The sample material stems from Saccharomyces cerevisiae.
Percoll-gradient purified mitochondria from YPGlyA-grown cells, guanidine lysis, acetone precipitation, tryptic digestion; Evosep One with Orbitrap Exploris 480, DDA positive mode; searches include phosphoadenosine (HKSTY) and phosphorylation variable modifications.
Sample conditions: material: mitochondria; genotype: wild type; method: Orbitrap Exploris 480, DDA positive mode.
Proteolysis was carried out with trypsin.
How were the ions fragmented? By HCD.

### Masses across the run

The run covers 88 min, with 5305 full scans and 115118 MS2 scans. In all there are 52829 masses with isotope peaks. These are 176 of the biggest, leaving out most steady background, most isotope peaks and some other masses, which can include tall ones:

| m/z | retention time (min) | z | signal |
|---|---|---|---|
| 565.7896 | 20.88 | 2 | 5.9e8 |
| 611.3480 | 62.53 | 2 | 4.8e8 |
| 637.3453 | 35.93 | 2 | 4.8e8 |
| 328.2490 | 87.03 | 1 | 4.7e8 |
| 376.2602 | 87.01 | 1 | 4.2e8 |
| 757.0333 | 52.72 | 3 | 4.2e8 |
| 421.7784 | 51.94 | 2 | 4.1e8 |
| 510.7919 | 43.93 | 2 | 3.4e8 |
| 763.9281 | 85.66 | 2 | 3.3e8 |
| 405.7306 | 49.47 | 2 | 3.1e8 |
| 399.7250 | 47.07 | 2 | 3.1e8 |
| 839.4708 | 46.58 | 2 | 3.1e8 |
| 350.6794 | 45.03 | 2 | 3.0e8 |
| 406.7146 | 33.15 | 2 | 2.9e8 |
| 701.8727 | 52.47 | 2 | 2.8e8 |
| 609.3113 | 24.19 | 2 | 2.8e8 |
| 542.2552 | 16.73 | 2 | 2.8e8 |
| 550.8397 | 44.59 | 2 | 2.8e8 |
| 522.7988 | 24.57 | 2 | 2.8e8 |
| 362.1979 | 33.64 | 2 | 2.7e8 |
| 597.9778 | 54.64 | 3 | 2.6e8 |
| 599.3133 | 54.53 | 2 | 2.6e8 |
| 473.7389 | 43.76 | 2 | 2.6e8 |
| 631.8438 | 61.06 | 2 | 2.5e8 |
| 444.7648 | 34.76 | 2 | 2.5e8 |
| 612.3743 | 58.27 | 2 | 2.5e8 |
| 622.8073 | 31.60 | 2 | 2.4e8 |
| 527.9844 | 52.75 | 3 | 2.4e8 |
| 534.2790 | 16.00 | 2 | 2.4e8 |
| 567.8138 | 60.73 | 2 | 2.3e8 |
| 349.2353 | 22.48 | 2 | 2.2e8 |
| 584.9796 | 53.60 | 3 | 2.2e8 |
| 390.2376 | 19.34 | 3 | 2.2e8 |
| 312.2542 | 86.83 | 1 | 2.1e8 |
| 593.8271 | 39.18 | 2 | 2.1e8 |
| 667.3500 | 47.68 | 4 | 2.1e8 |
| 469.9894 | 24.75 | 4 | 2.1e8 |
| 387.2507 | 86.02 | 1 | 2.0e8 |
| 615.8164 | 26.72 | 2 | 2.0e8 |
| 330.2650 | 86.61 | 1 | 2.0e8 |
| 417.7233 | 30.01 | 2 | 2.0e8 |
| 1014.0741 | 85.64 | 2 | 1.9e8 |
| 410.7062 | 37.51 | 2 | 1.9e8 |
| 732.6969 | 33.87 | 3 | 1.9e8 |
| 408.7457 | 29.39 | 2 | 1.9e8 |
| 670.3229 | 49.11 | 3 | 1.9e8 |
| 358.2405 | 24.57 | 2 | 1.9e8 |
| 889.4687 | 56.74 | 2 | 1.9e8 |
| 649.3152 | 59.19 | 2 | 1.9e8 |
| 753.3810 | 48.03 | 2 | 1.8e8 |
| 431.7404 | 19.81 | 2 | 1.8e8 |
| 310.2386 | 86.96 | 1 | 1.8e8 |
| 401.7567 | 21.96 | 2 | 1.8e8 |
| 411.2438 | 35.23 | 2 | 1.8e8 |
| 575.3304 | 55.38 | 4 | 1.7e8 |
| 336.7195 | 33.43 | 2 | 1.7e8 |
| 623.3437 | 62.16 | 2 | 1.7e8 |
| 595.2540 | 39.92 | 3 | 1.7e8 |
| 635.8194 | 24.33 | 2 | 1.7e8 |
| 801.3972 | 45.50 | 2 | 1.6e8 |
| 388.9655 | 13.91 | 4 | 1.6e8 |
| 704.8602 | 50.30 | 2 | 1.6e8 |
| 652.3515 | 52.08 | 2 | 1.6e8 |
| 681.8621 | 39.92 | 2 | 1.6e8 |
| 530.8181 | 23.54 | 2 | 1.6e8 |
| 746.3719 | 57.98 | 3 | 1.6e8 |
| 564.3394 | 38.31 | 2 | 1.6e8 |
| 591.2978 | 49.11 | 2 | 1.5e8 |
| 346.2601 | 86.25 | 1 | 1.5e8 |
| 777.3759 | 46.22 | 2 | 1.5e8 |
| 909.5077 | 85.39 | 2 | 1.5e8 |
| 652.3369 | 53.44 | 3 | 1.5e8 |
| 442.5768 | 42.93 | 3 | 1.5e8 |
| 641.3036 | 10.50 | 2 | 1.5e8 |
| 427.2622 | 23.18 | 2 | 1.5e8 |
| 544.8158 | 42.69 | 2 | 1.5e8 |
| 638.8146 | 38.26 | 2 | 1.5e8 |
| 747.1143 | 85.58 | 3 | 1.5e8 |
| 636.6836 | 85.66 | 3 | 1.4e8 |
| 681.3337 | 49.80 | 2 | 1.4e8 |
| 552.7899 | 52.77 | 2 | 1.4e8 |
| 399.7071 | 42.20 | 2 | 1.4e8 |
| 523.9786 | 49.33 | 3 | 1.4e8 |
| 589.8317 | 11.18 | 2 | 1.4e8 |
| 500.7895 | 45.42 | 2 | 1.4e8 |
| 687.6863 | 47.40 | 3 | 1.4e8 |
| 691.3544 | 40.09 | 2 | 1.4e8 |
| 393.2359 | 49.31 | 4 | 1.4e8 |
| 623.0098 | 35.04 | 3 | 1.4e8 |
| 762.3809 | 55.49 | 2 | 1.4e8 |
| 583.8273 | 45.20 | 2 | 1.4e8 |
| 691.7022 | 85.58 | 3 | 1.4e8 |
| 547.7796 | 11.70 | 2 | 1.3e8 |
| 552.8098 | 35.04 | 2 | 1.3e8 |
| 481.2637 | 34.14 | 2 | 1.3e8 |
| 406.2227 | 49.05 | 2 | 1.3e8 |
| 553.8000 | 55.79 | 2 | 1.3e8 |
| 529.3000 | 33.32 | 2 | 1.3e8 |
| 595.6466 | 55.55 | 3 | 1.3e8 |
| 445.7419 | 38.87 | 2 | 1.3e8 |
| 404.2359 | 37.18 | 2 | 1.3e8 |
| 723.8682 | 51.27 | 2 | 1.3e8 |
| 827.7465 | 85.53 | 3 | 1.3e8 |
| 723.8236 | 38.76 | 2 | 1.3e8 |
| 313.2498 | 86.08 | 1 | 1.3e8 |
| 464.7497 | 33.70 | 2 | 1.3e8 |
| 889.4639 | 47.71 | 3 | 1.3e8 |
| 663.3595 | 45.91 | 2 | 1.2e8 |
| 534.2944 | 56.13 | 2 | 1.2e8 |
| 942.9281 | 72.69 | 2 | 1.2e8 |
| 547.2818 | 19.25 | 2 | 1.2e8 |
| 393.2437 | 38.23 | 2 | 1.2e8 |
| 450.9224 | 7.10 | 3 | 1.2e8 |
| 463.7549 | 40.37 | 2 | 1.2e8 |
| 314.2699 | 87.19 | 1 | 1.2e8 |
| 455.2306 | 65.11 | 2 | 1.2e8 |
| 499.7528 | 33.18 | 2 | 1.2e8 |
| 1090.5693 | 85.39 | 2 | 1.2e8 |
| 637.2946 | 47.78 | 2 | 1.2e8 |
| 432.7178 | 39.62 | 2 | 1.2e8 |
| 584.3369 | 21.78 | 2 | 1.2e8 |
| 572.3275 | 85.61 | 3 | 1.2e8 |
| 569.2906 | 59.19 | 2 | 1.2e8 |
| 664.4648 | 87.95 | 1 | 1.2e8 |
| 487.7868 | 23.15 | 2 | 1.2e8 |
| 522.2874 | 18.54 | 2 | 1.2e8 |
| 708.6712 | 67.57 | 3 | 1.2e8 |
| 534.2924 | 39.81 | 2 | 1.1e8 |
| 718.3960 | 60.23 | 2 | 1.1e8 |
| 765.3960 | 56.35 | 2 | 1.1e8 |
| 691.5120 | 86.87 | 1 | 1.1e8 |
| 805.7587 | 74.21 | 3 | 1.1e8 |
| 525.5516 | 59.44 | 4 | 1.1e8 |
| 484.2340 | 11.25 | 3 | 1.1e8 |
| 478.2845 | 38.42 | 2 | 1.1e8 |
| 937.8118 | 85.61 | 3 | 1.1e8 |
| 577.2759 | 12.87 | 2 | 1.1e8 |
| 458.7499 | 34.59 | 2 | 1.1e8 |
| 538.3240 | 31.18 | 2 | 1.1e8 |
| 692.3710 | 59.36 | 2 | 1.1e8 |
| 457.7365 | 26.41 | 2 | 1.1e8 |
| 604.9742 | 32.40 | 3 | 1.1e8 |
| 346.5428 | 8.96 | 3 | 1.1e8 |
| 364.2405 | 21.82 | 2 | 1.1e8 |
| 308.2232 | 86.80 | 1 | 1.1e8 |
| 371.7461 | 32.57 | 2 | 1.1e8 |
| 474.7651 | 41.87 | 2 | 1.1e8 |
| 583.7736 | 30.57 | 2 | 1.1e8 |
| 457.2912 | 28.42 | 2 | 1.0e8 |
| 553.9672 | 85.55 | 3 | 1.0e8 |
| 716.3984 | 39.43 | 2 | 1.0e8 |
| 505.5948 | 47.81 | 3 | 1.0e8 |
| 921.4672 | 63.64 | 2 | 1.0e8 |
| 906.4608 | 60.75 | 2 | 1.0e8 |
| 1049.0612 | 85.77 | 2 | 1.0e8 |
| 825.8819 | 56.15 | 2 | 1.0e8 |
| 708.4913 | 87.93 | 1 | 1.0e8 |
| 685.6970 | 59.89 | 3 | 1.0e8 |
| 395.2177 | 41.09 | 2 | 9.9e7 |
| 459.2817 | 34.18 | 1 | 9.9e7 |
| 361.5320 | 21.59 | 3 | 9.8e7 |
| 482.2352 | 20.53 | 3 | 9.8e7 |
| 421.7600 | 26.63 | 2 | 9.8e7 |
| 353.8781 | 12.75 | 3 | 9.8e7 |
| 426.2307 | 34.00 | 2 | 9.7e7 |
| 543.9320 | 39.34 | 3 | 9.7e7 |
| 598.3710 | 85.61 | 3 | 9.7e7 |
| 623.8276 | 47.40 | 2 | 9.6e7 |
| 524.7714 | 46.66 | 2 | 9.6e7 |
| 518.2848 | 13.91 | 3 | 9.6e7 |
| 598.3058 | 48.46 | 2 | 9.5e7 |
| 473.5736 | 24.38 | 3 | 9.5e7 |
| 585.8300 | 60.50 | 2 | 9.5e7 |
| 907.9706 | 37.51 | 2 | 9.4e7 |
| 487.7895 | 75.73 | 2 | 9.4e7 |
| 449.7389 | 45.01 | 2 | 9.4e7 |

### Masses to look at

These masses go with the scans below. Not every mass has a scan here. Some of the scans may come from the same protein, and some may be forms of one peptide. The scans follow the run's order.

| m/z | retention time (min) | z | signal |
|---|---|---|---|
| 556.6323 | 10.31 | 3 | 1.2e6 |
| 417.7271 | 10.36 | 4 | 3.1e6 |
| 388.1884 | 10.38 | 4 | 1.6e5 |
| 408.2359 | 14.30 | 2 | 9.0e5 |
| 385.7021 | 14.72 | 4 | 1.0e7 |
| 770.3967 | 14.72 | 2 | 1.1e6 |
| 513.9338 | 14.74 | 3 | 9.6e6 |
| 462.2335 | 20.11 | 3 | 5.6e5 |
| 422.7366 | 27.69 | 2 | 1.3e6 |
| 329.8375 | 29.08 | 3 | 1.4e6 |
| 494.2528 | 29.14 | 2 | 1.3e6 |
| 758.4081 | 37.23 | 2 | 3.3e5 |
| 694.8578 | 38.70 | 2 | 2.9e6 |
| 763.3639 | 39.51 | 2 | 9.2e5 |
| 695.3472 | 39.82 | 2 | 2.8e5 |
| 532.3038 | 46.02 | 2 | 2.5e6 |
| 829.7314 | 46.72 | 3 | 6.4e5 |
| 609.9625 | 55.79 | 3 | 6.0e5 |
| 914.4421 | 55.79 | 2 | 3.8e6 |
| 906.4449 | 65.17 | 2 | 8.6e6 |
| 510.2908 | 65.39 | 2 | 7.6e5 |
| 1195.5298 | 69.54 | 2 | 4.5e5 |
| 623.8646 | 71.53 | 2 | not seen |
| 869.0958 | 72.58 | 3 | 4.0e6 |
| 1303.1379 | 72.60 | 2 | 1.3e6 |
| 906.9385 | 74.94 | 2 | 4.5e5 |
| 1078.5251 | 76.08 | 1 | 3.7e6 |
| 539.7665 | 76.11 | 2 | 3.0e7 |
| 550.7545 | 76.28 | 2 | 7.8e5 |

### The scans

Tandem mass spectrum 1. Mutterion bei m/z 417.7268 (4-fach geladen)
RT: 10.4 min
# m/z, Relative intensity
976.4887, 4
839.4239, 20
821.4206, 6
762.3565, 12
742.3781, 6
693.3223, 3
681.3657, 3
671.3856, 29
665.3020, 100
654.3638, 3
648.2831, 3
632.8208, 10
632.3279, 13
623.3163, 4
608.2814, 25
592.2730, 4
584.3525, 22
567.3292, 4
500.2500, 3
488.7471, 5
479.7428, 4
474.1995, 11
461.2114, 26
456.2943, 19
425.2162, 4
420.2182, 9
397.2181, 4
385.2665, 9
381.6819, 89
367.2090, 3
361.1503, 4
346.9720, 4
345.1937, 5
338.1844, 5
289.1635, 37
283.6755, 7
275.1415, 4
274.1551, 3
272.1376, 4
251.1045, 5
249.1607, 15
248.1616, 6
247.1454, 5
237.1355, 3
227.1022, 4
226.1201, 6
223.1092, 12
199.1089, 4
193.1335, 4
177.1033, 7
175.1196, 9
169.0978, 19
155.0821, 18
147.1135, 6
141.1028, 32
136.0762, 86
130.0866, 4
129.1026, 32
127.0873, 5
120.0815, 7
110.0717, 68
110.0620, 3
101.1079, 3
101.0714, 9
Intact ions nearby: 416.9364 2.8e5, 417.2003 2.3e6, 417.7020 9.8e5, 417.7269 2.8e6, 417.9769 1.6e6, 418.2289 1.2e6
Sequence: KYISTVHPEIDHTK
Confidence in the match: 0.99
Other possibilities: nothing close
Source protein: Threonine dehydratase, mitochondrial (ILV1, P00927)
Fragment annotation: y1 +K at 147.1135 | y2 +T at 248.1616 | y4 +DH at 500.2500 | y6 +EI at 742.3781 | y7 +P at 839.4239 | y7(2+) at 420.2182 | y8 +H at 976.4887 | y8(2+) at 488.7471 | y11(2+) +STV at 632.3279 | y1-H2O at 129.1026 | y1-NH3 at 130.0866 | y3-H2O at 367.2090 | y7-H2O at 821.4206 | y8-H2O(2+) at 479.7428 | y11-H2O(2+) at 623.3163 | b2-H2O at 274.1551 | b2-NH3 at 275.1415 | a1 at 101.1079 | TVH internal at 338.1844 | STVH internal at 425.2162 | PEIDH internal at 592.2730 | PEIDHT internal at 693.3223 | imm(H) at 110.0717 | imm(Y) at 136.0762
Probable co-eluting peptide: APGFGDNR [z=2] - b2 at 169.0978 | y1 at 175.1196 | b3 at 226.1201 | y2 at 289.1635 | y4 at 461.2114 | y5 at 608.2814 | y6 at 665.3020 | y7 at 762.3565

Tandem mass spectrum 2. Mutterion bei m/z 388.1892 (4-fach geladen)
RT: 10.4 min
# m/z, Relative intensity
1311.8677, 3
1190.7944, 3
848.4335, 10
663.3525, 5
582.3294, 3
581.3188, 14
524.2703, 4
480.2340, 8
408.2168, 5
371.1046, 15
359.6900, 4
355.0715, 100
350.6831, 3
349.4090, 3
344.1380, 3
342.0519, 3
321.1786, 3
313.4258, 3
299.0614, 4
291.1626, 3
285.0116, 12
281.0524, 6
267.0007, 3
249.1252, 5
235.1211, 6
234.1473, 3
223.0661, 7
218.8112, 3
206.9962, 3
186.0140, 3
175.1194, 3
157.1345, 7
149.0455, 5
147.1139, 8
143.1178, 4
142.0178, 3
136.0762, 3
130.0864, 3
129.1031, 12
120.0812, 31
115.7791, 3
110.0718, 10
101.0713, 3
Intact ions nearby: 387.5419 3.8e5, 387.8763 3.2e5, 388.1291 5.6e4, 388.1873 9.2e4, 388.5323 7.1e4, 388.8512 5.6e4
Sequence: unknown

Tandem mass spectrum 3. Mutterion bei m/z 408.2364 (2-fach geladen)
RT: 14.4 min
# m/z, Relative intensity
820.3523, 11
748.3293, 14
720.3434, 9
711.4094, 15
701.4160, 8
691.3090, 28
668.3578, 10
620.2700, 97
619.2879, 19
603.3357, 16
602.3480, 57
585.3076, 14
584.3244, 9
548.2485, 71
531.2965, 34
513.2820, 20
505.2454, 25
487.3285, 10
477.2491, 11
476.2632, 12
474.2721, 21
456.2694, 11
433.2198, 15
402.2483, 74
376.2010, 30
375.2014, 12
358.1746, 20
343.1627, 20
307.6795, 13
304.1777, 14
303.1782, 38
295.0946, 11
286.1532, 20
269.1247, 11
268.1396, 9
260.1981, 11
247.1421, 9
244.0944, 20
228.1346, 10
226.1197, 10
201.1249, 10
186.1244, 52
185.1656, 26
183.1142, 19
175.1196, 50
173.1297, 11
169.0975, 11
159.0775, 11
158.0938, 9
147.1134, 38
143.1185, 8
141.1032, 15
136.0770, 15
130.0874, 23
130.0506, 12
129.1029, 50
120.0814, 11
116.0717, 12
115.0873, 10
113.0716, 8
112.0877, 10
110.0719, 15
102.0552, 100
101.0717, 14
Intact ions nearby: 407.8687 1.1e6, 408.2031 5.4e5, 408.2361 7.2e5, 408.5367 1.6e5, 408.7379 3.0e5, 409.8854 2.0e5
Sequence: NVDQVIK
Confidence in the match: 0.90
Other possibilities: nothing close
Source protein: Large ribosomal subunit protein mL60 (MRPL31, P14063)
Fragment annotation: y1 +K at 147.1134 | y2 +I at 260.1981 | y4 +QV at 487.3285 | y5 +D at 602.3480 | y6 +V at 701.4160 | y1-H2O at 129.1029 | y1-NH3 at 130.0874 | a2 at 186.1244 | imm(Q) at 101.0717

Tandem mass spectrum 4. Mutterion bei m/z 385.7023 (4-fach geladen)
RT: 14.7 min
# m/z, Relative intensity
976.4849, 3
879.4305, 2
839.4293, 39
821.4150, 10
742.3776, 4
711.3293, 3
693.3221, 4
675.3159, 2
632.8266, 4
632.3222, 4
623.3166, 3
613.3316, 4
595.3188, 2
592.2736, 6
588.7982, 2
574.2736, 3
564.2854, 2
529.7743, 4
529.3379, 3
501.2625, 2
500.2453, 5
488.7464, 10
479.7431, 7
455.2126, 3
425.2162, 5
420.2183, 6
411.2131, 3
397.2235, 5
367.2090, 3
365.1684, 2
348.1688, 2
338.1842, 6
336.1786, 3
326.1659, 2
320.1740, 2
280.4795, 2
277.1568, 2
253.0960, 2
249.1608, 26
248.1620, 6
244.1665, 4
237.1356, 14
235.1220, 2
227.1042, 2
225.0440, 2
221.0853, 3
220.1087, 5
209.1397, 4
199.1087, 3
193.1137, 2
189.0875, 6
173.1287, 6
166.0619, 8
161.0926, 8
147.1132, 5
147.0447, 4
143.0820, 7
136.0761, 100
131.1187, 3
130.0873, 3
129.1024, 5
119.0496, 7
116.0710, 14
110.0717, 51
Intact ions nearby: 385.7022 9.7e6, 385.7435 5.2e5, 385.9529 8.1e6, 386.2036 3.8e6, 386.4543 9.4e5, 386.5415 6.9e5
Compared with scan 1, this peptide measures about 128.10 Da lighter. Recurring here: that scan's y2, y4, y6, y7, y7(2+), y8, y8(2+) and y11(2+).
Sequence: YISTVHPEIDHTK
Confidence in the match: 0.99
Other possibilities: nothing close
Source protein: Threonine dehydratase, mitochondrial (ILV1, P00927)
Fragment annotation: y1 +K at 147.1132 | y2 +T at 248.1620 | y3(2+) +H at 193.1137 | y4 +D at 500.2453 | y5 +I at 613.3316 | y6 +E at 742.3776 | y7 +P at 839.4293 | y7(2+) at 420.2183 | y7(3+) at 280.4795 | y8 +H at 976.4849 | y8(2+) at 488.7464 | y8(3+) at 326.1659 | y10(2+) +TV at 588.7982 | y11(2+) +S at 632.3222 | b2 +YI at 277.1568 | y1-H2O at 129.1024 | y1-NH3 at 130.0873 | y2-NH3(2+) at 116.0710 | y3-H2O at 367.2090 | y5-H2O at 595.3188 | y7-H2O at 821.4150 | y7-H2O(2+) at 411.2131 | y8-H2O(2+) at 479.7431 | y9-NH3(2+) at 529.7743 | y11-H2O(2+) at 623.3166 | a2 at 249.1608 | ST-CO internal at 161.0926 | ST internal at 189.0875 | PE-CO internal at 199.1087 | VH-CO internal at 209.1397 | PE internal at 227.1042 | VH internal at 237.1356 | DH internal at 253.0960 | TVH-H2O internal at 320.1740 | TVH internal at 338.1842 | STVH internal at 425.2162 | PEID internal at 455.2126 | PEIDH internal at 592.2736 | PEIDHT internal at 693.3221 | imm(H) at 110.0717 | imm(Y) at 136.0761 | y11(2+) 13C at 632.8266

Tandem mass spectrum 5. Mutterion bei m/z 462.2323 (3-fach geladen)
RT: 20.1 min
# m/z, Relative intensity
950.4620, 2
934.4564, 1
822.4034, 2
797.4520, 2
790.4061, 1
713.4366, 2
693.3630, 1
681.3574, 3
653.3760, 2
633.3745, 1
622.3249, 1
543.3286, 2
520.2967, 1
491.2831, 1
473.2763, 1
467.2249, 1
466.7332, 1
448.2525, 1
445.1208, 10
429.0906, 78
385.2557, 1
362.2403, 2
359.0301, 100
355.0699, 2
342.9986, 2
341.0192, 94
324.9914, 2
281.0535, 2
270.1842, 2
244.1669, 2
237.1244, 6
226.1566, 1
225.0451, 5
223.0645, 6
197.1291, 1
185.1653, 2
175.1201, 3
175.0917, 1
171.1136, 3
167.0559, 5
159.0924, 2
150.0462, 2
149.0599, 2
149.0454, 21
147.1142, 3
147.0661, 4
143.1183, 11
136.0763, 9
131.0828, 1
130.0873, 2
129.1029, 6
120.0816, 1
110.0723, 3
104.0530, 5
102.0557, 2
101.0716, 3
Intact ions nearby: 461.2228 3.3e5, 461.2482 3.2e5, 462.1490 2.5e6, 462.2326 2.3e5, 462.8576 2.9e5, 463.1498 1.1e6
Sequence: GLTYQEAMESKK
Confidence in the match: 0.90
Other possibilities: nothing close
Source protein: Large ribosomal subunit protein mL60 (MRPL31, P14063)
Fragment annotation: y1 +K at 147.1142 | y3 +SK at 362.2403 | y4 +E at 491.2831 | y5 +M at 622.3249 | y6 +A at 693.3630 | y7 +E at 822.4034 | y8 +Q at 950.4620 | b2 +GL at 171.1136 | y1-H2O at 129.1029 | y1-NH3 at 130.0873 | y4-H2O at 473.2763 | y8-H2O(2+) at 466.7332 | y8-NH3(2+) at 467.2249 | a2 at 143.1183 | a3 at 244.1669 | imm(Q) at 101.0716 | imm(E) at 102.0557 | imm(M) at 104.0530 | imm(Y) at 136.0763

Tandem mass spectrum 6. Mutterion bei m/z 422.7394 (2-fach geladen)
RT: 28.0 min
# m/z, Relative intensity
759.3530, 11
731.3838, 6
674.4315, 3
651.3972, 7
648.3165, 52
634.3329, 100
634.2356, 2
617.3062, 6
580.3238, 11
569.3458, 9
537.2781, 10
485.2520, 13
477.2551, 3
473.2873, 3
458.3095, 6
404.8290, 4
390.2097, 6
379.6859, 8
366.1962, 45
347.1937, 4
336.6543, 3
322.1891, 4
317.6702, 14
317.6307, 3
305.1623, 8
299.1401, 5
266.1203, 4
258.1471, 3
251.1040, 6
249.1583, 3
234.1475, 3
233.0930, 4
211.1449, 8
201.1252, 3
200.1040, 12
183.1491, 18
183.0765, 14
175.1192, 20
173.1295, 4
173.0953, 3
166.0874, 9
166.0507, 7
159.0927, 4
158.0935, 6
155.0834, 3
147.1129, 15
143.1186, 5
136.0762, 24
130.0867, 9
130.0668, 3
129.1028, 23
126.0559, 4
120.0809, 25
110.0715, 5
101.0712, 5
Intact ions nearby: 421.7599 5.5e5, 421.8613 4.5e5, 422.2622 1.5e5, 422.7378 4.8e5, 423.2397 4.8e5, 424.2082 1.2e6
Sequence: LPPFSQR
Confidence in the match: 0.98
Other possibilities: nothing close
Source protein: Altered inheritance of mitochondria protein 11 (AIM11, P87275)
Fragment annotation: y1 +R at 175.1192 | y3 +SQ at 390.2097 | y4 +F at 537.2781 | y5 +P at 634.3329 | y5(2+) at 317.6702 | y6 +P at 731.3838 | y6(2+) at 366.1962 | b2 +LP at 211.1449 | y1-NH3 at 158.0935 | y5-NH3 at 617.3062 | a2 at 183.1491 | imm(Q) at 101.0712 | imm(F) at 120.0809

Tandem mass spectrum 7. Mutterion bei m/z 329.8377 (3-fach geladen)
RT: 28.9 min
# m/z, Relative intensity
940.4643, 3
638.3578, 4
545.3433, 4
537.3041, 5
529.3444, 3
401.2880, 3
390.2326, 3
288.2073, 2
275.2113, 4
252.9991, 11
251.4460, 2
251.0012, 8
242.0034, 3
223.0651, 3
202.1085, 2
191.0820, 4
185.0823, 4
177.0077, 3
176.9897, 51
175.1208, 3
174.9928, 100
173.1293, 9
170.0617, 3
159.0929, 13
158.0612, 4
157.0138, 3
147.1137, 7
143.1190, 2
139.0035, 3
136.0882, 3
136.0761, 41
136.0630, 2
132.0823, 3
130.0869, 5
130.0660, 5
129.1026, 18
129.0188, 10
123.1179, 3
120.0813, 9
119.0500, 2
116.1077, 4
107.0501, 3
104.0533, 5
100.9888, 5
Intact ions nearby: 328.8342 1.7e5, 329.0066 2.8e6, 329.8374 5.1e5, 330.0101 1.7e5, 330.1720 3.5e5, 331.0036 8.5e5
Sequence: YWTFDKK
Confidence in the match: 0.98
Other possibilities: nothing close
Source protein: Large ribosomal subunit protein mL60 (MRPL31, P14063)
Fragment annotation: y1 +K at 147.1137 | y2 +K at 275.2113 | y3 +D at 390.2326 | y4 +F at 537.3041 | y5 +T at 638.3578 | y1-H2O at 129.1026 | y1-NH3 at 130.0869 | imm(F) at 120.0813 | imm(Y) at 136.0761 | imm(W) at 159.0929

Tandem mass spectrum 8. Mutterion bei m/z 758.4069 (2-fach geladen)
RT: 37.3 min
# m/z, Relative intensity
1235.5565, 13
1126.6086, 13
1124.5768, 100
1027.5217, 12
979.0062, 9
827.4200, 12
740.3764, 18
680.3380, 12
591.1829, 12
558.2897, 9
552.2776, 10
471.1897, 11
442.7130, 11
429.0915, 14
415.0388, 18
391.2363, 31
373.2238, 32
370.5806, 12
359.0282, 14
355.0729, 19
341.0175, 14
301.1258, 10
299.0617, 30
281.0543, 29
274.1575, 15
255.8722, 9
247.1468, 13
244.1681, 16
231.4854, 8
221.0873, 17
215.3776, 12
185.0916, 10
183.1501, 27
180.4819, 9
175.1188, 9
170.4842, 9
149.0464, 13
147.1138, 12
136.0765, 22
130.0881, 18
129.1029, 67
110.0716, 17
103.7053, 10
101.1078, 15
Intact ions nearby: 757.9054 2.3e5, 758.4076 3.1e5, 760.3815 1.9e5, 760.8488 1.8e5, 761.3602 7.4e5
Sequence: KYVPSIFQQNYK at M+1
Confidence in the match: 0.99
Other possibilities: nothing close
Source protein: Altered inheritance of mitochondria protein 11 (AIM11, P87275)
Fragment annotation: y1 +K at 147.1138 | y4 +QNY at 552.2776 | y5 +Q at 680.3380 | y6 +F at 827.4200 | y8 +SI at 1027.5217 | y9 +P at 1124.5768 | b3 +KYV at 391.2363 | y1-H2O at 129.1029 | y1-NH3 at 130.0881 | b2-H2O at 274.1575 | b3-H2O at 373.2238 | b5-NH3 at 558.2897 | a1 at 101.1078 | imm(Y) at 136.0765

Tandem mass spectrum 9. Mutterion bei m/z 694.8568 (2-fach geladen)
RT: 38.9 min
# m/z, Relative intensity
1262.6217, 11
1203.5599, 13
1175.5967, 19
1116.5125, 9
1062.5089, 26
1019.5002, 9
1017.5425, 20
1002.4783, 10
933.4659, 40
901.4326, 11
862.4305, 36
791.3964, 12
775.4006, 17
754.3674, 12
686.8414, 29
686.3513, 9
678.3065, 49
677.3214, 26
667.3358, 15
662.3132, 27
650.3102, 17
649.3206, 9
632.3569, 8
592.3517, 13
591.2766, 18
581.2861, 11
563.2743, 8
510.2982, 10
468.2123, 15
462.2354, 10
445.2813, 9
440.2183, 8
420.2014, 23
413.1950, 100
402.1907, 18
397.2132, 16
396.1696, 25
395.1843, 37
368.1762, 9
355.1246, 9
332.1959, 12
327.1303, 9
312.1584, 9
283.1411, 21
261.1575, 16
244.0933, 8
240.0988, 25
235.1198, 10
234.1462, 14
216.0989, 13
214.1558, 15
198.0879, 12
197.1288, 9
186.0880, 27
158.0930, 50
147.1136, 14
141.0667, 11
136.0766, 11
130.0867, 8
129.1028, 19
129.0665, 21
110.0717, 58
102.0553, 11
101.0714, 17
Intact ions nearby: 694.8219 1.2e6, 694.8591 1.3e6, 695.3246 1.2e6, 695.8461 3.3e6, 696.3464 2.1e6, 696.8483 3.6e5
Sequence: QLQDLLSSENNK
Confidence in the match: 0.99
Other possibilities: nothing close
Source protein: Altered inheritance of mitochondria protein 11 (AIM11, P87275)
Fragment annotation: y1 +K at 147.1136 | y2 +N at 261.1575 | y5 +SEN at 591.2766 | y6 +S at 678.3065 | y7 +L at 791.3964 | y9 +DL at 1019.5002 | y1-H2O at 129.1028 | y1-NH3 at 130.0867 | y9-NH3 at 1002.4783 | b4-NH3 at 468.2123 | a1 at 101.0714 | a2 at 214.1558 | p-NH3(2+) at 686.3513 | imm(E) at 102.0553
Probable co-eluting peptide: NASNTFEDIYSK [z=2] - b2 at 186.0880 | y2 at 234.1462 | y3 at 397.2132 | y4 at 510.2982 | y6 at 754.3674 | y7 at 901.4326 | y10 at 1203.5599

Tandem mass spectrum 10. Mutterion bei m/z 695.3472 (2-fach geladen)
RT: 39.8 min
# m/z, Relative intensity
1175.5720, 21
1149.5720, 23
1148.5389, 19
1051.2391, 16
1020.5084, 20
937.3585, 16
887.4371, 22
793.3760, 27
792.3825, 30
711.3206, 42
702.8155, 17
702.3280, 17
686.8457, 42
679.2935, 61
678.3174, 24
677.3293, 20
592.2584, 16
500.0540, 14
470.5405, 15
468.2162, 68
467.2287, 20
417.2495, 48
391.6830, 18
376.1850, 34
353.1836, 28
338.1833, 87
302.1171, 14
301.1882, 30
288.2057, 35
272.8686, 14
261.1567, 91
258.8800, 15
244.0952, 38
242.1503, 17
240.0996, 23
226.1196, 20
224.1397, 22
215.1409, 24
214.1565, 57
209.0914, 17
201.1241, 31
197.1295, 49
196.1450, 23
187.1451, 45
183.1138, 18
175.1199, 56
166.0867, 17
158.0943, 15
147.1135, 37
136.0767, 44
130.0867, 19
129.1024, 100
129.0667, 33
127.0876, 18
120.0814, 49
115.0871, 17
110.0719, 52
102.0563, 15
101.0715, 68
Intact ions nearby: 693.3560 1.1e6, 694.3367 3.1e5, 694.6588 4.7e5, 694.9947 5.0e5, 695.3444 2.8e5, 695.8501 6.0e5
Compared with scan 9, the neutral mass is about 0.98 Da heavier. The peaks in common include that scan's y1 and y2. Moved by the same mass: that scan's y5 to 592.2584, y6 to 679.2935, y7 to 792.3825.
Sequence: QLQDLLSSEN[+0.9840]NK
Confidence in the match: 0.90
Other possibilities: QLQDLLSSENN[+0.9840]K (0.05)
Source protein: Altered inheritance of mitochondria protein 11 (AIM11, P87275)
Fragment annotation under the best match: y1 +K at 147.1135 | y2 +N at 261.1567 | y3 +N[+0.9840] at 376.1850 | y5 +SE at 592.2584 | y6 +S at 679.2935 | y7 +L at 792.3825 | y10 +QDL at 1148.5389 | b2 +QL at 242.1503 | y1-H2O at 129.1024 | y1-NH3 at 130.0867 | b2-H2O at 224.1397 | b3-NH3 at 353.1836 | b4-H2O at 467.2287 | b4-NH3 at 468.2162 | a1 at 101.0715 | a2 at 214.1565 | p-NH3(2+) at 686.8457 | imm(E) at 102.0563

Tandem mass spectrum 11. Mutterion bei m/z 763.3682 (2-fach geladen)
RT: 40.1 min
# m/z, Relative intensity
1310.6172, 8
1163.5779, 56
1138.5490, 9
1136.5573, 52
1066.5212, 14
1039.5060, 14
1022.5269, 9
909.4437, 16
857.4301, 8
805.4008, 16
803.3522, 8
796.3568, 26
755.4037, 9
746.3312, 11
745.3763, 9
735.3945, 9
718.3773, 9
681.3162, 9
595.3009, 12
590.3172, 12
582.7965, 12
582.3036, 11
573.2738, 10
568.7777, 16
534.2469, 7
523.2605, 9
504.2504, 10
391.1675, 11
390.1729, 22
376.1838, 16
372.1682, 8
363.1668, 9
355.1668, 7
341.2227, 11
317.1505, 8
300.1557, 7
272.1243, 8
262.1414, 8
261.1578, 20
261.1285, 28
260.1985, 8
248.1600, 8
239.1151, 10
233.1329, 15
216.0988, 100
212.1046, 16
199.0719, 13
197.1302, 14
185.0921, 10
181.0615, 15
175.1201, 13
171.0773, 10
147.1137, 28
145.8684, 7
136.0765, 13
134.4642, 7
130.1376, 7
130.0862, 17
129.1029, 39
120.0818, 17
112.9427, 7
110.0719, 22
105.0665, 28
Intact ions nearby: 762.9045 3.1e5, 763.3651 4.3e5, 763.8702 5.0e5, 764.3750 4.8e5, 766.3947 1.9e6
Sequence: SQFPNFSQTQVDK
Confidence in the match: 0.99
Other possibilities: nothing close
Source protein: Large ribosomal subunit protein mL67 (MHR1, Q06630)
Fragment annotation: y1 +K at 147.1137 | y2 +D at 262.1414 | y5 +TQV at 590.3172 | y6 +Q at 718.3773 | y7 +S at 805.4008 | y9 +NF at 1066.5212 | y10 +P at 1163.5779 | b2 +SQ at 216.0988 | b3 +F at 363.1668 | y1-H2O at 129.1029 | y1-NH3 at 130.0862 | b2-NH3 at 199.0719 | imm(F) at 120.0818

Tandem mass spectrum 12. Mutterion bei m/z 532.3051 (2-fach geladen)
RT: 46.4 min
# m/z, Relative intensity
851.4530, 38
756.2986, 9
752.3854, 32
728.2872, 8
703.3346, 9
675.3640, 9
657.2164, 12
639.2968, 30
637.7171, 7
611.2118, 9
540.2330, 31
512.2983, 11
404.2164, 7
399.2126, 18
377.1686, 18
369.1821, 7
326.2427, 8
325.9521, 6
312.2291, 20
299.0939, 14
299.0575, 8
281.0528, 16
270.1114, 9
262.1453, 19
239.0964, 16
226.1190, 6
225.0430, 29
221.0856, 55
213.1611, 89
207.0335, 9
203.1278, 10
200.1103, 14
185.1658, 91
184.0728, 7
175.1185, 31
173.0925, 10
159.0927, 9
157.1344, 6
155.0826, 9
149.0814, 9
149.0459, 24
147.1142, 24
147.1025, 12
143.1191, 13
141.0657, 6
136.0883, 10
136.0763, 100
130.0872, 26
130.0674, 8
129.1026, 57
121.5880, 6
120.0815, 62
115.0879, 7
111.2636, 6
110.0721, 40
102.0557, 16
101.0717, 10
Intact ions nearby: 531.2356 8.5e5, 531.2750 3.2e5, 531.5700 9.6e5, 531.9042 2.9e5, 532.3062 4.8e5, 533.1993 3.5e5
Sequence: VLVLVYDDK
Confidence in the match: 0.99
Other possibilities: nothing close
Source protein: Uncharacterized protein YPL245W (YPL245W, Q12179)
Fragment annotation: y1 +K at 147.1142 | y3 +DD at 377.1686 | y4 +Y at 540.2330 | y5 +V at 639.2968 | y6 +L at 752.3854 | y7 +V at 851.4530 | b2 +VL at 213.1611 | b3 +V at 312.2291 | y1-H2O at 129.1026 | y1-NH3 at 130.0872 | a2 at 185.1658 | LVL internal at 326.2427 | imm(Y) at 136.0763

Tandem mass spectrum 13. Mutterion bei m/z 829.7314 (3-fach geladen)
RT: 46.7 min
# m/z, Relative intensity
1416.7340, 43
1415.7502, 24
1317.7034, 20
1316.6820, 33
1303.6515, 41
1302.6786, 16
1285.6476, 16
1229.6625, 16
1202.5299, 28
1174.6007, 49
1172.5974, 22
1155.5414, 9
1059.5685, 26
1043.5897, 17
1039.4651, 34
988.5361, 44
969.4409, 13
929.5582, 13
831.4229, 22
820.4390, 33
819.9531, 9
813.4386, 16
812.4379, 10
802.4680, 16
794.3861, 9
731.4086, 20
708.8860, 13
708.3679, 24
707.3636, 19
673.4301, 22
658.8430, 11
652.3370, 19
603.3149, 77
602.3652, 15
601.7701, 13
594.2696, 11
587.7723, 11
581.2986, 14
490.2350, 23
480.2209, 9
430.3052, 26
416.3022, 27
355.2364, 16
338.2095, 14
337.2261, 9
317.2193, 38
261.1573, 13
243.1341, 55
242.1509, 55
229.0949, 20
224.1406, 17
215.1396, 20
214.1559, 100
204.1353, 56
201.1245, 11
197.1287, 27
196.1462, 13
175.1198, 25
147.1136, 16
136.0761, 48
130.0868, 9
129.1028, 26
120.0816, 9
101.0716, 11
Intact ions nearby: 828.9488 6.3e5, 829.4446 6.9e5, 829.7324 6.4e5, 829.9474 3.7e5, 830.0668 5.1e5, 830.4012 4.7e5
Sequence: not identified

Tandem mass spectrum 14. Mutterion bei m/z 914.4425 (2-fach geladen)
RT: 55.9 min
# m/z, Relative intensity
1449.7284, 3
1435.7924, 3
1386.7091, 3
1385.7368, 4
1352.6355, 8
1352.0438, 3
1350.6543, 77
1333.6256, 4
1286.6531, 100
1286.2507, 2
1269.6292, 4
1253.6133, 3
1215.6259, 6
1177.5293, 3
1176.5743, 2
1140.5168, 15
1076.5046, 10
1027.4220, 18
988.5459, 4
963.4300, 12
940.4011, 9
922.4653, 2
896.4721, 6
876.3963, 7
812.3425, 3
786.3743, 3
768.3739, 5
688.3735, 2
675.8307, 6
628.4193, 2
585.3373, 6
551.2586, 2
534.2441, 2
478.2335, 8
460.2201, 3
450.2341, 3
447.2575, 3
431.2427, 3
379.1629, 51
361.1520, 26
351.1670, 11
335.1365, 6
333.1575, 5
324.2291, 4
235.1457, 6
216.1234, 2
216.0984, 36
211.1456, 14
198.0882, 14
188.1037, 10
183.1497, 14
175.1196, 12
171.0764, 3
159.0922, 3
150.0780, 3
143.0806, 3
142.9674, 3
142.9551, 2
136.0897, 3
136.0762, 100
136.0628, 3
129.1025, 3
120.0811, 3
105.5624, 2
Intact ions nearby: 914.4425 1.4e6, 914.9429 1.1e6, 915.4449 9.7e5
Sequence: NTYVPILSGANM[+15.9949]NFDR
Confidence in the match: 0.99
Other possibilities: nothing close
Source protein: Threonine dehydratase, mitochondrial (ILV1, P00927)
Fragment annotation: y1 +R at 175.1196 | y4 +NFD at 551.2586 | y6 +NM[+15.9949] at 812.3425 | y8 +GA at 940.4011 | y9 +S at 1027.4220 | y10 +L at 1140.5168 | y11 +I at 1253.6133 | y12 +P at 1350.6543 | y12(2+) at 675.8307 | y13 +V at 1449.7284 | b2 +NT at 216.0984 | b3 +Y at 379.1629 | b4 +V at 478.2335 | b6 +PI at 688.3735 | y4-NH3 at 534.2441 | y8-CH4SO at 876.3963 | y9-CH4SO at 963.4300 | y12-CH4SO at 1286.6531 | y12-NH3 at 1333.6256 | b2-H2O at 198.0882 | b3-H2O at 361.1520 | b4-H2O at 460.2201 | a2 at 188.1037 | a3 at 351.1670 | a4 at 450.2341 | PI-CO internal at 183.1497 | PI internal at 211.1456 | PIL internal at 324.2291 | imm(F) at 120.0811 | imm(Y) at 136.0762

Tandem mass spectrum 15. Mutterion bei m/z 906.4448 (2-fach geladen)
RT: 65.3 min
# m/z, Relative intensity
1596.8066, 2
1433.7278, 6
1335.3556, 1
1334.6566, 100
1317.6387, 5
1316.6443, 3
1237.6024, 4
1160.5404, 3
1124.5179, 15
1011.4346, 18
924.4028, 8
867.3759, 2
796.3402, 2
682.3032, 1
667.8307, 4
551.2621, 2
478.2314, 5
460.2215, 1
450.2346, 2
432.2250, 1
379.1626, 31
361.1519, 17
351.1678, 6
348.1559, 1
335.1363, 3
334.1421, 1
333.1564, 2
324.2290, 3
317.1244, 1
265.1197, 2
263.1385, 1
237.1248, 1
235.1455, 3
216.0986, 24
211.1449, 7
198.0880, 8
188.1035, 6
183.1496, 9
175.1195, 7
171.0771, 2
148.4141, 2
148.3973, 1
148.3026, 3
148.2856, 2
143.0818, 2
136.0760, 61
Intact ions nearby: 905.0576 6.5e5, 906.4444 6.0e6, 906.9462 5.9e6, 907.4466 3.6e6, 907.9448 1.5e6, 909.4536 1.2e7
Relative to scan 14, the neutral mass is about 16.00 Da lighter. Recurring here: that scan's b2, b3, b4, y1 and y4. Shifted by that mass: that scan's y6 to 796.3402, y8 to 924.4028, y9 to 1011.4346, y10 to 1124.5179, y11 to 1237.6024.
Sequence: NTYVPILSGANMNFDR
Confidence in the match: 0.99
Other possibilities: nothing close
Source protein: Threonine dehydratase, mitochondrial (ILV1, P00927)
Fragment annotation: y1 +R at 175.1195 | y4 +NFD at 551.2621 | y5 +M at 682.3032 | y6 +N at 796.3402 | y7 +A at 867.3759 | y8 +G at 924.4028 | y9 +S at 1011.4346 | y10 +L at 1124.5179 | y11 +I at 1237.6024 | y12 +P at 1334.6566 | y12(2+) at 667.8307 | y13 +V at 1433.7278 | b2 +NT at 216.0986 | b3 +Y at 379.1626 | b4 +V at 478.2314 | y12-H2O at 1316.6443 | y12-NH3 at 1317.6387 | b2-H2O at 198.0880 | b3-H2O at 361.1519 | b4-H2O at 460.2215 | a2 at 188.1035 | a3 at 351.1678 | a4 at 450.2346 | PI-CO internal at 183.1496 | PI internal at 211.1449 | YV-CO internal at 235.1455 | TY-CO internal at 237.1248 | YV internal at 263.1385 | TY internal at 265.1197 | PIL internal at 324.2290 | imm(Y) at 136.0760

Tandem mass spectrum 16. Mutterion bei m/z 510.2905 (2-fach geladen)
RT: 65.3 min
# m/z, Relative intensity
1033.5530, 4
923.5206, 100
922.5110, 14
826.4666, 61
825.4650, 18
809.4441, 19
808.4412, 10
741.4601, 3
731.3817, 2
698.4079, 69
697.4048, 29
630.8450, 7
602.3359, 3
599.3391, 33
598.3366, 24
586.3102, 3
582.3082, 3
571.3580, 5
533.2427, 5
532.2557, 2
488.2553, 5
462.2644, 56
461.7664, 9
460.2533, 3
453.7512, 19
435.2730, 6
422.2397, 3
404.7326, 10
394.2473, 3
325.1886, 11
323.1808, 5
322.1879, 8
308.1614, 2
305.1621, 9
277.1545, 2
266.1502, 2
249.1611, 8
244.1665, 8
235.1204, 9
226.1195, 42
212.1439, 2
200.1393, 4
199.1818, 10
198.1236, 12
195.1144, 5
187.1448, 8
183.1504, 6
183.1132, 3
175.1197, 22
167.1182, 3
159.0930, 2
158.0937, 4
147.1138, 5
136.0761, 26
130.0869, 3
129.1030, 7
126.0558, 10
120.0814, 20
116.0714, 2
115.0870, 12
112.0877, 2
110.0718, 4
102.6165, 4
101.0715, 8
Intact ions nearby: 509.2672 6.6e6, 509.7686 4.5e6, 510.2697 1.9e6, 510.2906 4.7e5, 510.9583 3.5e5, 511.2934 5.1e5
Sequence: PPQVYIFR
Confidence in the match: 0.99
Other possibilities: nothing close
Source protein: Large ribosomal subunit protein mL67 (MHR1, Q06630)
Fragment annotation: y1 +R at 175.1197 | y2 +F at 322.1879 | y3 +I at 435.2730 | y4 +Y at 598.3366 | y5 +V at 697.4048 | y6 +Q at 825.4650 | y7 +P at 922.5110 | y7(2+) at 461.7664 | b2 +PP at 195.1144 | b4 +QV at 422.2397 | y1-NH3 at 158.0937 | y6-NH3 at 808.4412 | b3-H2O at 305.1621 | a2 at 167.1182 | a4 at 394.2473 | PQV internal at 325.1886 | PQVY internal at 488.2553 | imm(Q) at 101.0715 | imm(R-NH3) at 112.0877 | imm(F) at 120.0814 | imm(Y) at 136.0761

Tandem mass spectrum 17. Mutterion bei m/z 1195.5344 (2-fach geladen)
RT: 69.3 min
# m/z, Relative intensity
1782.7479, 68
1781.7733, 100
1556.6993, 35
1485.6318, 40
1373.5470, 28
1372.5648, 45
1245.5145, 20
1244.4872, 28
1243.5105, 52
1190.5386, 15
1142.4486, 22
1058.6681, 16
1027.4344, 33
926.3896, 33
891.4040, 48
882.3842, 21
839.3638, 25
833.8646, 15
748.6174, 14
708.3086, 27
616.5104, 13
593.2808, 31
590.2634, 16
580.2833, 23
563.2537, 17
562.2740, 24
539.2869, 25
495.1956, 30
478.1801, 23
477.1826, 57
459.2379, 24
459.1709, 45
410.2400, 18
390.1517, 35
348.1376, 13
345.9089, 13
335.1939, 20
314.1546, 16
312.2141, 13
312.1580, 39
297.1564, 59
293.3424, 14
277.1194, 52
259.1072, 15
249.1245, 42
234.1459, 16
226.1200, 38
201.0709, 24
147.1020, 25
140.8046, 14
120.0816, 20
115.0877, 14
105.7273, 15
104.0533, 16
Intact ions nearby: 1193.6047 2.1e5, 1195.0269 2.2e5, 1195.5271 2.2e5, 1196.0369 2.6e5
Sequence: EFMSLPQALETDTSMDEETSK at M+1
Confidence in the match: 0.99
Other possibilities: nothing close
Source protein: Altered inheritance of mitochondria protein 11 (AIM11, P87275)
Fragment annotation: y2 +SK at 234.1459 | y3 +T at 335.1939 | y5 +EE at 593.2808 | y6 +D at 708.3086 | y7 +M at 839.3638 | y8 +S at 926.3896 | y9 +T at 1027.4344 | y10 +D at 1142.4486 | y11 +T at 1243.5105 | y12 +E at 1372.5648 | y13 +L at 1485.6318 | y14 +A at 1556.6993 | y16 +PQ at 1781.7733 | y16(2+) at 891.4040 | b2 +EF at 277.1194 | b4 +MS at 495.1956 | y15-H2O(2+) at 833.8646 | y16-H2O(2+) at 882.3842 | b2-H2O at 259.1072 | b3-H2O at 390.1517 | b4-H2O at 477.1826 | b5-H2O at 590.2634 | a2 at 249.1245 | PQ internal at 226.1200 | PQA internal at 297.1564 | LPQA internal at 410.2400 | PQALE internal at 539.2869 | imm(M) at 104.0533 | imm(F) at 120.0816

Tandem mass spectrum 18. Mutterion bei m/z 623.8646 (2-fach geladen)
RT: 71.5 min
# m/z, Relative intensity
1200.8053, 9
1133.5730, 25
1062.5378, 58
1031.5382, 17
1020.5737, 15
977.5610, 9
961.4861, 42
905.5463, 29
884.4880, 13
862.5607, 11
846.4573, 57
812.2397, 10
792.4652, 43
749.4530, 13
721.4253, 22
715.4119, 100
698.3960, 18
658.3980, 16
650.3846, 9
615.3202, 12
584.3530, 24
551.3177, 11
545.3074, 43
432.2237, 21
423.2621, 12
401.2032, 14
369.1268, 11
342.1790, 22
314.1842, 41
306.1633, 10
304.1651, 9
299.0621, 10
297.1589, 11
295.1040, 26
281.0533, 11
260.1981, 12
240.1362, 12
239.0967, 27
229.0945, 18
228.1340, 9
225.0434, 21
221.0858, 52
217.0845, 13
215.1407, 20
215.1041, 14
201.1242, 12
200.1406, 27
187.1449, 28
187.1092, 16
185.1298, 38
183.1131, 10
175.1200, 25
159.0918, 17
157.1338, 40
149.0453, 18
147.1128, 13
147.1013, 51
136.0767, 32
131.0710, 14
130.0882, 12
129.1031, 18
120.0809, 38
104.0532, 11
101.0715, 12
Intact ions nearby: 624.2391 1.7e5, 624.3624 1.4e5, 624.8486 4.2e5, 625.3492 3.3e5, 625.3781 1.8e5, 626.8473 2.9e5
Sequence: GGGGLIAGIGAYLK
Confidence in the match: 0.99
Other possibilities: nothing close
Source protein: Threonine dehydratase, mitochondrial (ILV1, P00927)
Fragment annotation: y1 +K at 147.1128 | y2 +L at 260.1981 | y3 +Y at 423.2621 | y5 +GA at 551.3177 | y7 +GI at 721.4253 | y8 +A at 792.4652 | y9 +I at 905.5463 | b4 at 229.0945 | b5 +L at 342.1790 | y1-H2O at 129.1031 | y1-NH3 at 130.0882 | a5 at 314.1842 | imm(Y) at 136.0767

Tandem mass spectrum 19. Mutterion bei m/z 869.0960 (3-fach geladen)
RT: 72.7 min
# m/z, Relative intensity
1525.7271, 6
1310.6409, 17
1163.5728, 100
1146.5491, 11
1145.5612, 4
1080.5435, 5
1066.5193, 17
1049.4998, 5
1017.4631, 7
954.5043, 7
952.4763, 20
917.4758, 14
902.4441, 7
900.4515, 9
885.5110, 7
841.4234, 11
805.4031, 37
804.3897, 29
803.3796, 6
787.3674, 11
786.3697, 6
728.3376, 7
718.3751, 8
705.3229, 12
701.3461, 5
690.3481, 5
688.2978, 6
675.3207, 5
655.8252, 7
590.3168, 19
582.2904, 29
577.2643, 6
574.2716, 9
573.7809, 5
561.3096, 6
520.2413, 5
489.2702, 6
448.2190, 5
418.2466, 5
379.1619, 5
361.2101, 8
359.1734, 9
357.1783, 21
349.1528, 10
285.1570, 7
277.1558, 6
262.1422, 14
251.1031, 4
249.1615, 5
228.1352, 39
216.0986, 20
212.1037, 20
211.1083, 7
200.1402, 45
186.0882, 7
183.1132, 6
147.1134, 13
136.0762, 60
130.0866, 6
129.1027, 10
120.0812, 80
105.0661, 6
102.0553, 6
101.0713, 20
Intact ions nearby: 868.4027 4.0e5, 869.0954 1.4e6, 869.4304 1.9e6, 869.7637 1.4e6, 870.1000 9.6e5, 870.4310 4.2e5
Relative to scan 11, this peptide measures about 1079.54 Da heavier. Recurring here: that scan's y1, y2, y5, y6, y7, y9 and y10.
Sequence: NLEYGQVLYSQFPNFSQTQVDK
Confidence in the match: 0.99
Other possibilities: nothing close
Source protein: Large ribosomal subunit protein mL67 (MHR1, Q06630)
Fragment annotation: y1 +K at 147.1134 | y2 +D at 262.1422 | y3 +V at 361.2101 | y4 +Q at 489.2702 | y5 +T at 590.3168 | y6 +Q at 718.3751 | y7 +S at 805.4031 | y8 +F at 952.4763 | y9 +N at 1066.5193 | y10 +P at 1163.5728 | y10(2+) at 582.2904 | y11 +F at 1310.6409 | y11(2+) at 655.8252 | y13 +SQ at 1525.7271 | b2 +NL at 228.1352 | b3 +E at 357.1783 | b4 +Y at 520.2413 | b5 +G at 577.2643 | b6 +Q at 705.3229 | b7 +V at 804.3897 | b8 +L at 917.4758 | b9 +Y at 1080.5435 | y1-H2O at 129.1027 | y1-NH3 at 130.0866 | y6-NH3 at 701.3461 | y9-NH3 at 1049.4998 | y10-H2O at 1145.5612 | y10-NH3 at 1146.5491 | y10-NH3(2+) at 573.7809 | b2-NH3 at 211.1083 | b6-NH3 at 688.2978 | b7-NH3 at 787.3674 | b8-NH3 at 900.4515 | a2 at 200.1402 | GQ internal at 186.0882 | PN internal at 212.1037 | SQ internal at 216.0986 | LY-CO internal at 249.1615 | YS internal at 251.1031 | LY internal at 277.1558 | GQV internal at 285.1570 | YGQ internal at 349.1528 | FPN internal at 359.1734 | YSQ internal at 379.1619 | YGQV internal at 448.2190 | imm(Q) at 101.0713 | imm(E) at 102.0553 | imm(F) at 120.0812 | imm(Y) at 136.0762

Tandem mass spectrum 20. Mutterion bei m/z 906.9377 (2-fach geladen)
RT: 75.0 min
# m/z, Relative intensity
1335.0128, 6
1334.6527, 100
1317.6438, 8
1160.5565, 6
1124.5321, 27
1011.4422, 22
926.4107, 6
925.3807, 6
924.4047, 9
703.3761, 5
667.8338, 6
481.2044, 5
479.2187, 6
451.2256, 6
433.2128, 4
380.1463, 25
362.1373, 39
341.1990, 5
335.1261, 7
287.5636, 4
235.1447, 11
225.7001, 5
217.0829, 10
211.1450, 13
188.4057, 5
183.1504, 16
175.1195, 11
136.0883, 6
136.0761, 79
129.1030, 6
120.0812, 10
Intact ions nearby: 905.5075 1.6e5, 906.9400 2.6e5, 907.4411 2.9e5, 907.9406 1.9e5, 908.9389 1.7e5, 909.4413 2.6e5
Relative to scan 15, the neutral mass is about 0.99 Da heavier. The peaks in common include scan 15's y1, y8, y9, y10, y12 and y12(2+). Shifted by that mass: scan 15's b2 to 217.0829, b3 to 380.1463, b4 to 479.2187.
Sequence: N[+0.9840]TYVPILSGANMNFDR
Confidence in the match: 0.90
Other possibilities: nothing close
Source protein: Threonine dehydratase, mitochondrial (ILV1, P00927)
Fragment annotation: y1 +R at 175.1195 | y8 at 924.4047 | y9 +S at 1011.4422 | y10 +L at 1124.5321 | y12 +PI at 1334.6527 | y12(2+) at 667.8338 | b2 +N[+0.9840]T at 217.0829 | b3 +Y at 380.1463 | b4 +V at 479.2187 | y12-NH3 at 1317.6438 | b3-H2O at 362.1373 | PI-CO internal at 183.1504 | PI internal at 211.1450 | imm(F) at 120.0812 | imm(Y) at 136.0761

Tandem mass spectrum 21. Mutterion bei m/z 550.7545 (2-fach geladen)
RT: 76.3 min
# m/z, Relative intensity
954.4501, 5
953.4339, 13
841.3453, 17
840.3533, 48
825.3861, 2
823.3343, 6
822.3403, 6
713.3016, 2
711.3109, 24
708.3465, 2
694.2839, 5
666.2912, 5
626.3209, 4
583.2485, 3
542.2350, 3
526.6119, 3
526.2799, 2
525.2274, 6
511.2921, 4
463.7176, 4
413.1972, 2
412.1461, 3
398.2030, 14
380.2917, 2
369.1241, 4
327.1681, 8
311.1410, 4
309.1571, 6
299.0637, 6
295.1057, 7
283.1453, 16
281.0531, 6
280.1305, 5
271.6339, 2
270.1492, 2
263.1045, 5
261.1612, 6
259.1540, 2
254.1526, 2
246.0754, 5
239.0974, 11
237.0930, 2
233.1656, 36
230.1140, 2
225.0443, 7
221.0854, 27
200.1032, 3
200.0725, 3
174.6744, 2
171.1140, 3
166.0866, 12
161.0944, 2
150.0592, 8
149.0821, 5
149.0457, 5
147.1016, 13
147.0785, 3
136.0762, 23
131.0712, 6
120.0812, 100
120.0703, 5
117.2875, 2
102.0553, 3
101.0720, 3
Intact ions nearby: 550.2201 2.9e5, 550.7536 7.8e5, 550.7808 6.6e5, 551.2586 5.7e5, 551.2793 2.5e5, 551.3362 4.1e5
Sequence: FLEWLNEQ with a sodium ion in place of a proton (+21.982 Da) (unlocalised)
Confidence in the match: 0.90
Other possibilities: nothing close
Source protein: Cytochrome c oxidase subunit 2 (COX2, P00410)
Fragment annotation: y1 +Q at 147.0785 | y3 +NE[+21.9819] at 412.1461 | y4 +L at 525.2274 | y5 +W at 711.3109 | y6 +E at 840.3533 | y7 +L at 953.4339 | b2 +FL at 261.1612 | b7 at 954.4501 | y5-NH3 at 694.2839 | y6-H2O at 822.3403 | y6-NH3 at 823.3343 | a2 at 233.1656 | p-NH3(2+) at 542.2350 | imm(Q) at 101.0720 | imm(E) at 102.0553 | imm(F) at 120.0812

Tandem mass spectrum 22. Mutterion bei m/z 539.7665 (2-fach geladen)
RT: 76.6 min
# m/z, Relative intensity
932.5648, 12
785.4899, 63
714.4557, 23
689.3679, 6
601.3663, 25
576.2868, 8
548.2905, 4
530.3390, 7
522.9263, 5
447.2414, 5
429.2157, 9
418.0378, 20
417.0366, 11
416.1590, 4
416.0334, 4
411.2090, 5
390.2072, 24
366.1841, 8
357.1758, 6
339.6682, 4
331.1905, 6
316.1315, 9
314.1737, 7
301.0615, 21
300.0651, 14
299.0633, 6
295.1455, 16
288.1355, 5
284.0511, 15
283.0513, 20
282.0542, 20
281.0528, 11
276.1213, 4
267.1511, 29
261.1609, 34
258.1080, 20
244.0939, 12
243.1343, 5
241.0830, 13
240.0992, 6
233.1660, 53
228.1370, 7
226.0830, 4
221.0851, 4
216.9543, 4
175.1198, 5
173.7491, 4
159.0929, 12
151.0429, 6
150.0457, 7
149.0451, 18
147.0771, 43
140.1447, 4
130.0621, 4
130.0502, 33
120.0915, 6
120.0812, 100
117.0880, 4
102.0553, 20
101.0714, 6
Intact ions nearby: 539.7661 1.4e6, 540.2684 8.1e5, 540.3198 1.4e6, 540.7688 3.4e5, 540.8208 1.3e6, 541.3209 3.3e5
Sequence: FLEWLNEQ
Confidence in the match: 0.98
Other possibilities: nothing close
Source protein: Cytochrome c oxidase subunit 2 (COX2, P00410)
Fragment annotation: y1 +Q at 147.0771 | y2 +E at 276.1213 | b2 +FL at 261.1609 | b3 +E at 390.2072 | b4 +W at 576.2868 | b5 +L at 689.3679 | y1-NH3 at 130.0502 | y2-H2O at 258.1080 | a2 at 233.1660 | a4 at 548.2905 | LEW internal at 429.2157 | imm(Q) at 101.0714 | imm(E) at 102.0553 | imm(F) at 120.0812 | imm(W) at 159.0929
Probable co-eluting peptide: FFAIAEIIR [z=2] - y1 at 175.1198 | b2 at 295.1455 | b3 at 366.1841 | y5 at 601.3663 | y6 at 714.4557 | y7 at 785.4899 | y8 at 932.5648

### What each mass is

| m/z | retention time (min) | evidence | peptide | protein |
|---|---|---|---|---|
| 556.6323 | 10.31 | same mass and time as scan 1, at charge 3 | KYISTVHPEIDHTK | ILV1 |
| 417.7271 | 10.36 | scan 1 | KYISTVHPEIDHTK | ILV1 |
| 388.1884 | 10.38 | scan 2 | unknown | - |
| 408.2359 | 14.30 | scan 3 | NVDQVIK | MRPL31 |
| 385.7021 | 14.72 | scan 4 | YISTVHPEIDHTK | ILV1 |
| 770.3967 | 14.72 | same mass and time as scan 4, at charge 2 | YISTVHPEIDHTK | ILV1 |
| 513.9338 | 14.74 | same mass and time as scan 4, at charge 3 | YISTVHPEIDHTK | ILV1 |
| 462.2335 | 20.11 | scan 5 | GLTYQEAMESKK | MRPL31 |
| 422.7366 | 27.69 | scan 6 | LPPFSQR | AIM11 |
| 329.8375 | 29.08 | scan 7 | YWTFDKK | MRPL31 |
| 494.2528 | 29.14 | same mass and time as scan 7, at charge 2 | YWTFDKK | MRPL31 |
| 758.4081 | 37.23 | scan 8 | KYVPSIFQQNYK at M+1 | AIM11 |
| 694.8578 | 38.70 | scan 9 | QLQDLLSSENNK | AIM11 |
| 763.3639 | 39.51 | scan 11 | SQFPNFSQTQVDK | MHR1 |
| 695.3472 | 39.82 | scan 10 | QLQDLLSSEN[+0.9840]NK (site uncertain) | AIM11 |
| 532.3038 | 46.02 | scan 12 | VLVLVYDDK | YPL245W |
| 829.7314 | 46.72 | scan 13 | unknown | - |
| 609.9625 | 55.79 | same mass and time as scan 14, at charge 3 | NTYVPILSGANM[+15.9949]NFDR | ILV1 |
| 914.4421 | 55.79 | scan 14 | NTYVPILSGANM[+15.9949]NFDR | ILV1 |
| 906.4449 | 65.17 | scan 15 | NTYVPILSGANMNFDR | ILV1 |
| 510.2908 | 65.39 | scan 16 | PPQVYIFR | MHR1 |
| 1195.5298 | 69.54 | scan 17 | EFMSLPQALETDTSMDEETSK at M+1 | AIM11 |
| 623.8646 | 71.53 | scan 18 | GGGGLIAGIGAYLK | ILV1 |
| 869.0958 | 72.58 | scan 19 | NLEYGQVLYSQFPNFSQTQVDK | MHR1 |
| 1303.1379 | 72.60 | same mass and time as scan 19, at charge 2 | NLEYGQVLYSQFPNFSQTQVDK | MHR1 |
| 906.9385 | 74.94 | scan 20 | N[+0.9840]TYVPILSGANMNFDR | ILV1 |
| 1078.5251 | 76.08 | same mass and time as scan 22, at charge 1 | FLEWLNEQ | COX2 |
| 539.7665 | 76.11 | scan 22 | FLEWLNEQ | COX2 |
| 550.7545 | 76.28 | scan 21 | FLEWLNEQ with a sodium ion in place of a proton (+21.982 Da); the site is not settled | COX2 |

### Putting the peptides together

- Scans 1, 4, 14, 15, 18 and 20: 4 peptides of Threonine dehydratase, mitochondrial (ILV1, P00927). These scans cover residues 238-251 and 348-377 of its 576 residues.
- Scans 3, 5 and 7: 3 peptides of Large ribosomal subunit protein mL60 (MRPL31, P14063). These scans cover residues 37-43, 58-69 and 99-105 of its 131 residues.
- Scans 6, 8, 9, 10 and 17: 4 peptides of Altered inheritance of mitochondria protein 11 (AIM11, P87275). These scans cover residues 41-59, 102-122 and 126-137 of its 137 residues.
- Scans 11, 16 and 19: 3 peptides of Large ribosomal subunit protein mL67 (MHR1, Q06630). These scans cover residues 23-52 of its 226 residues.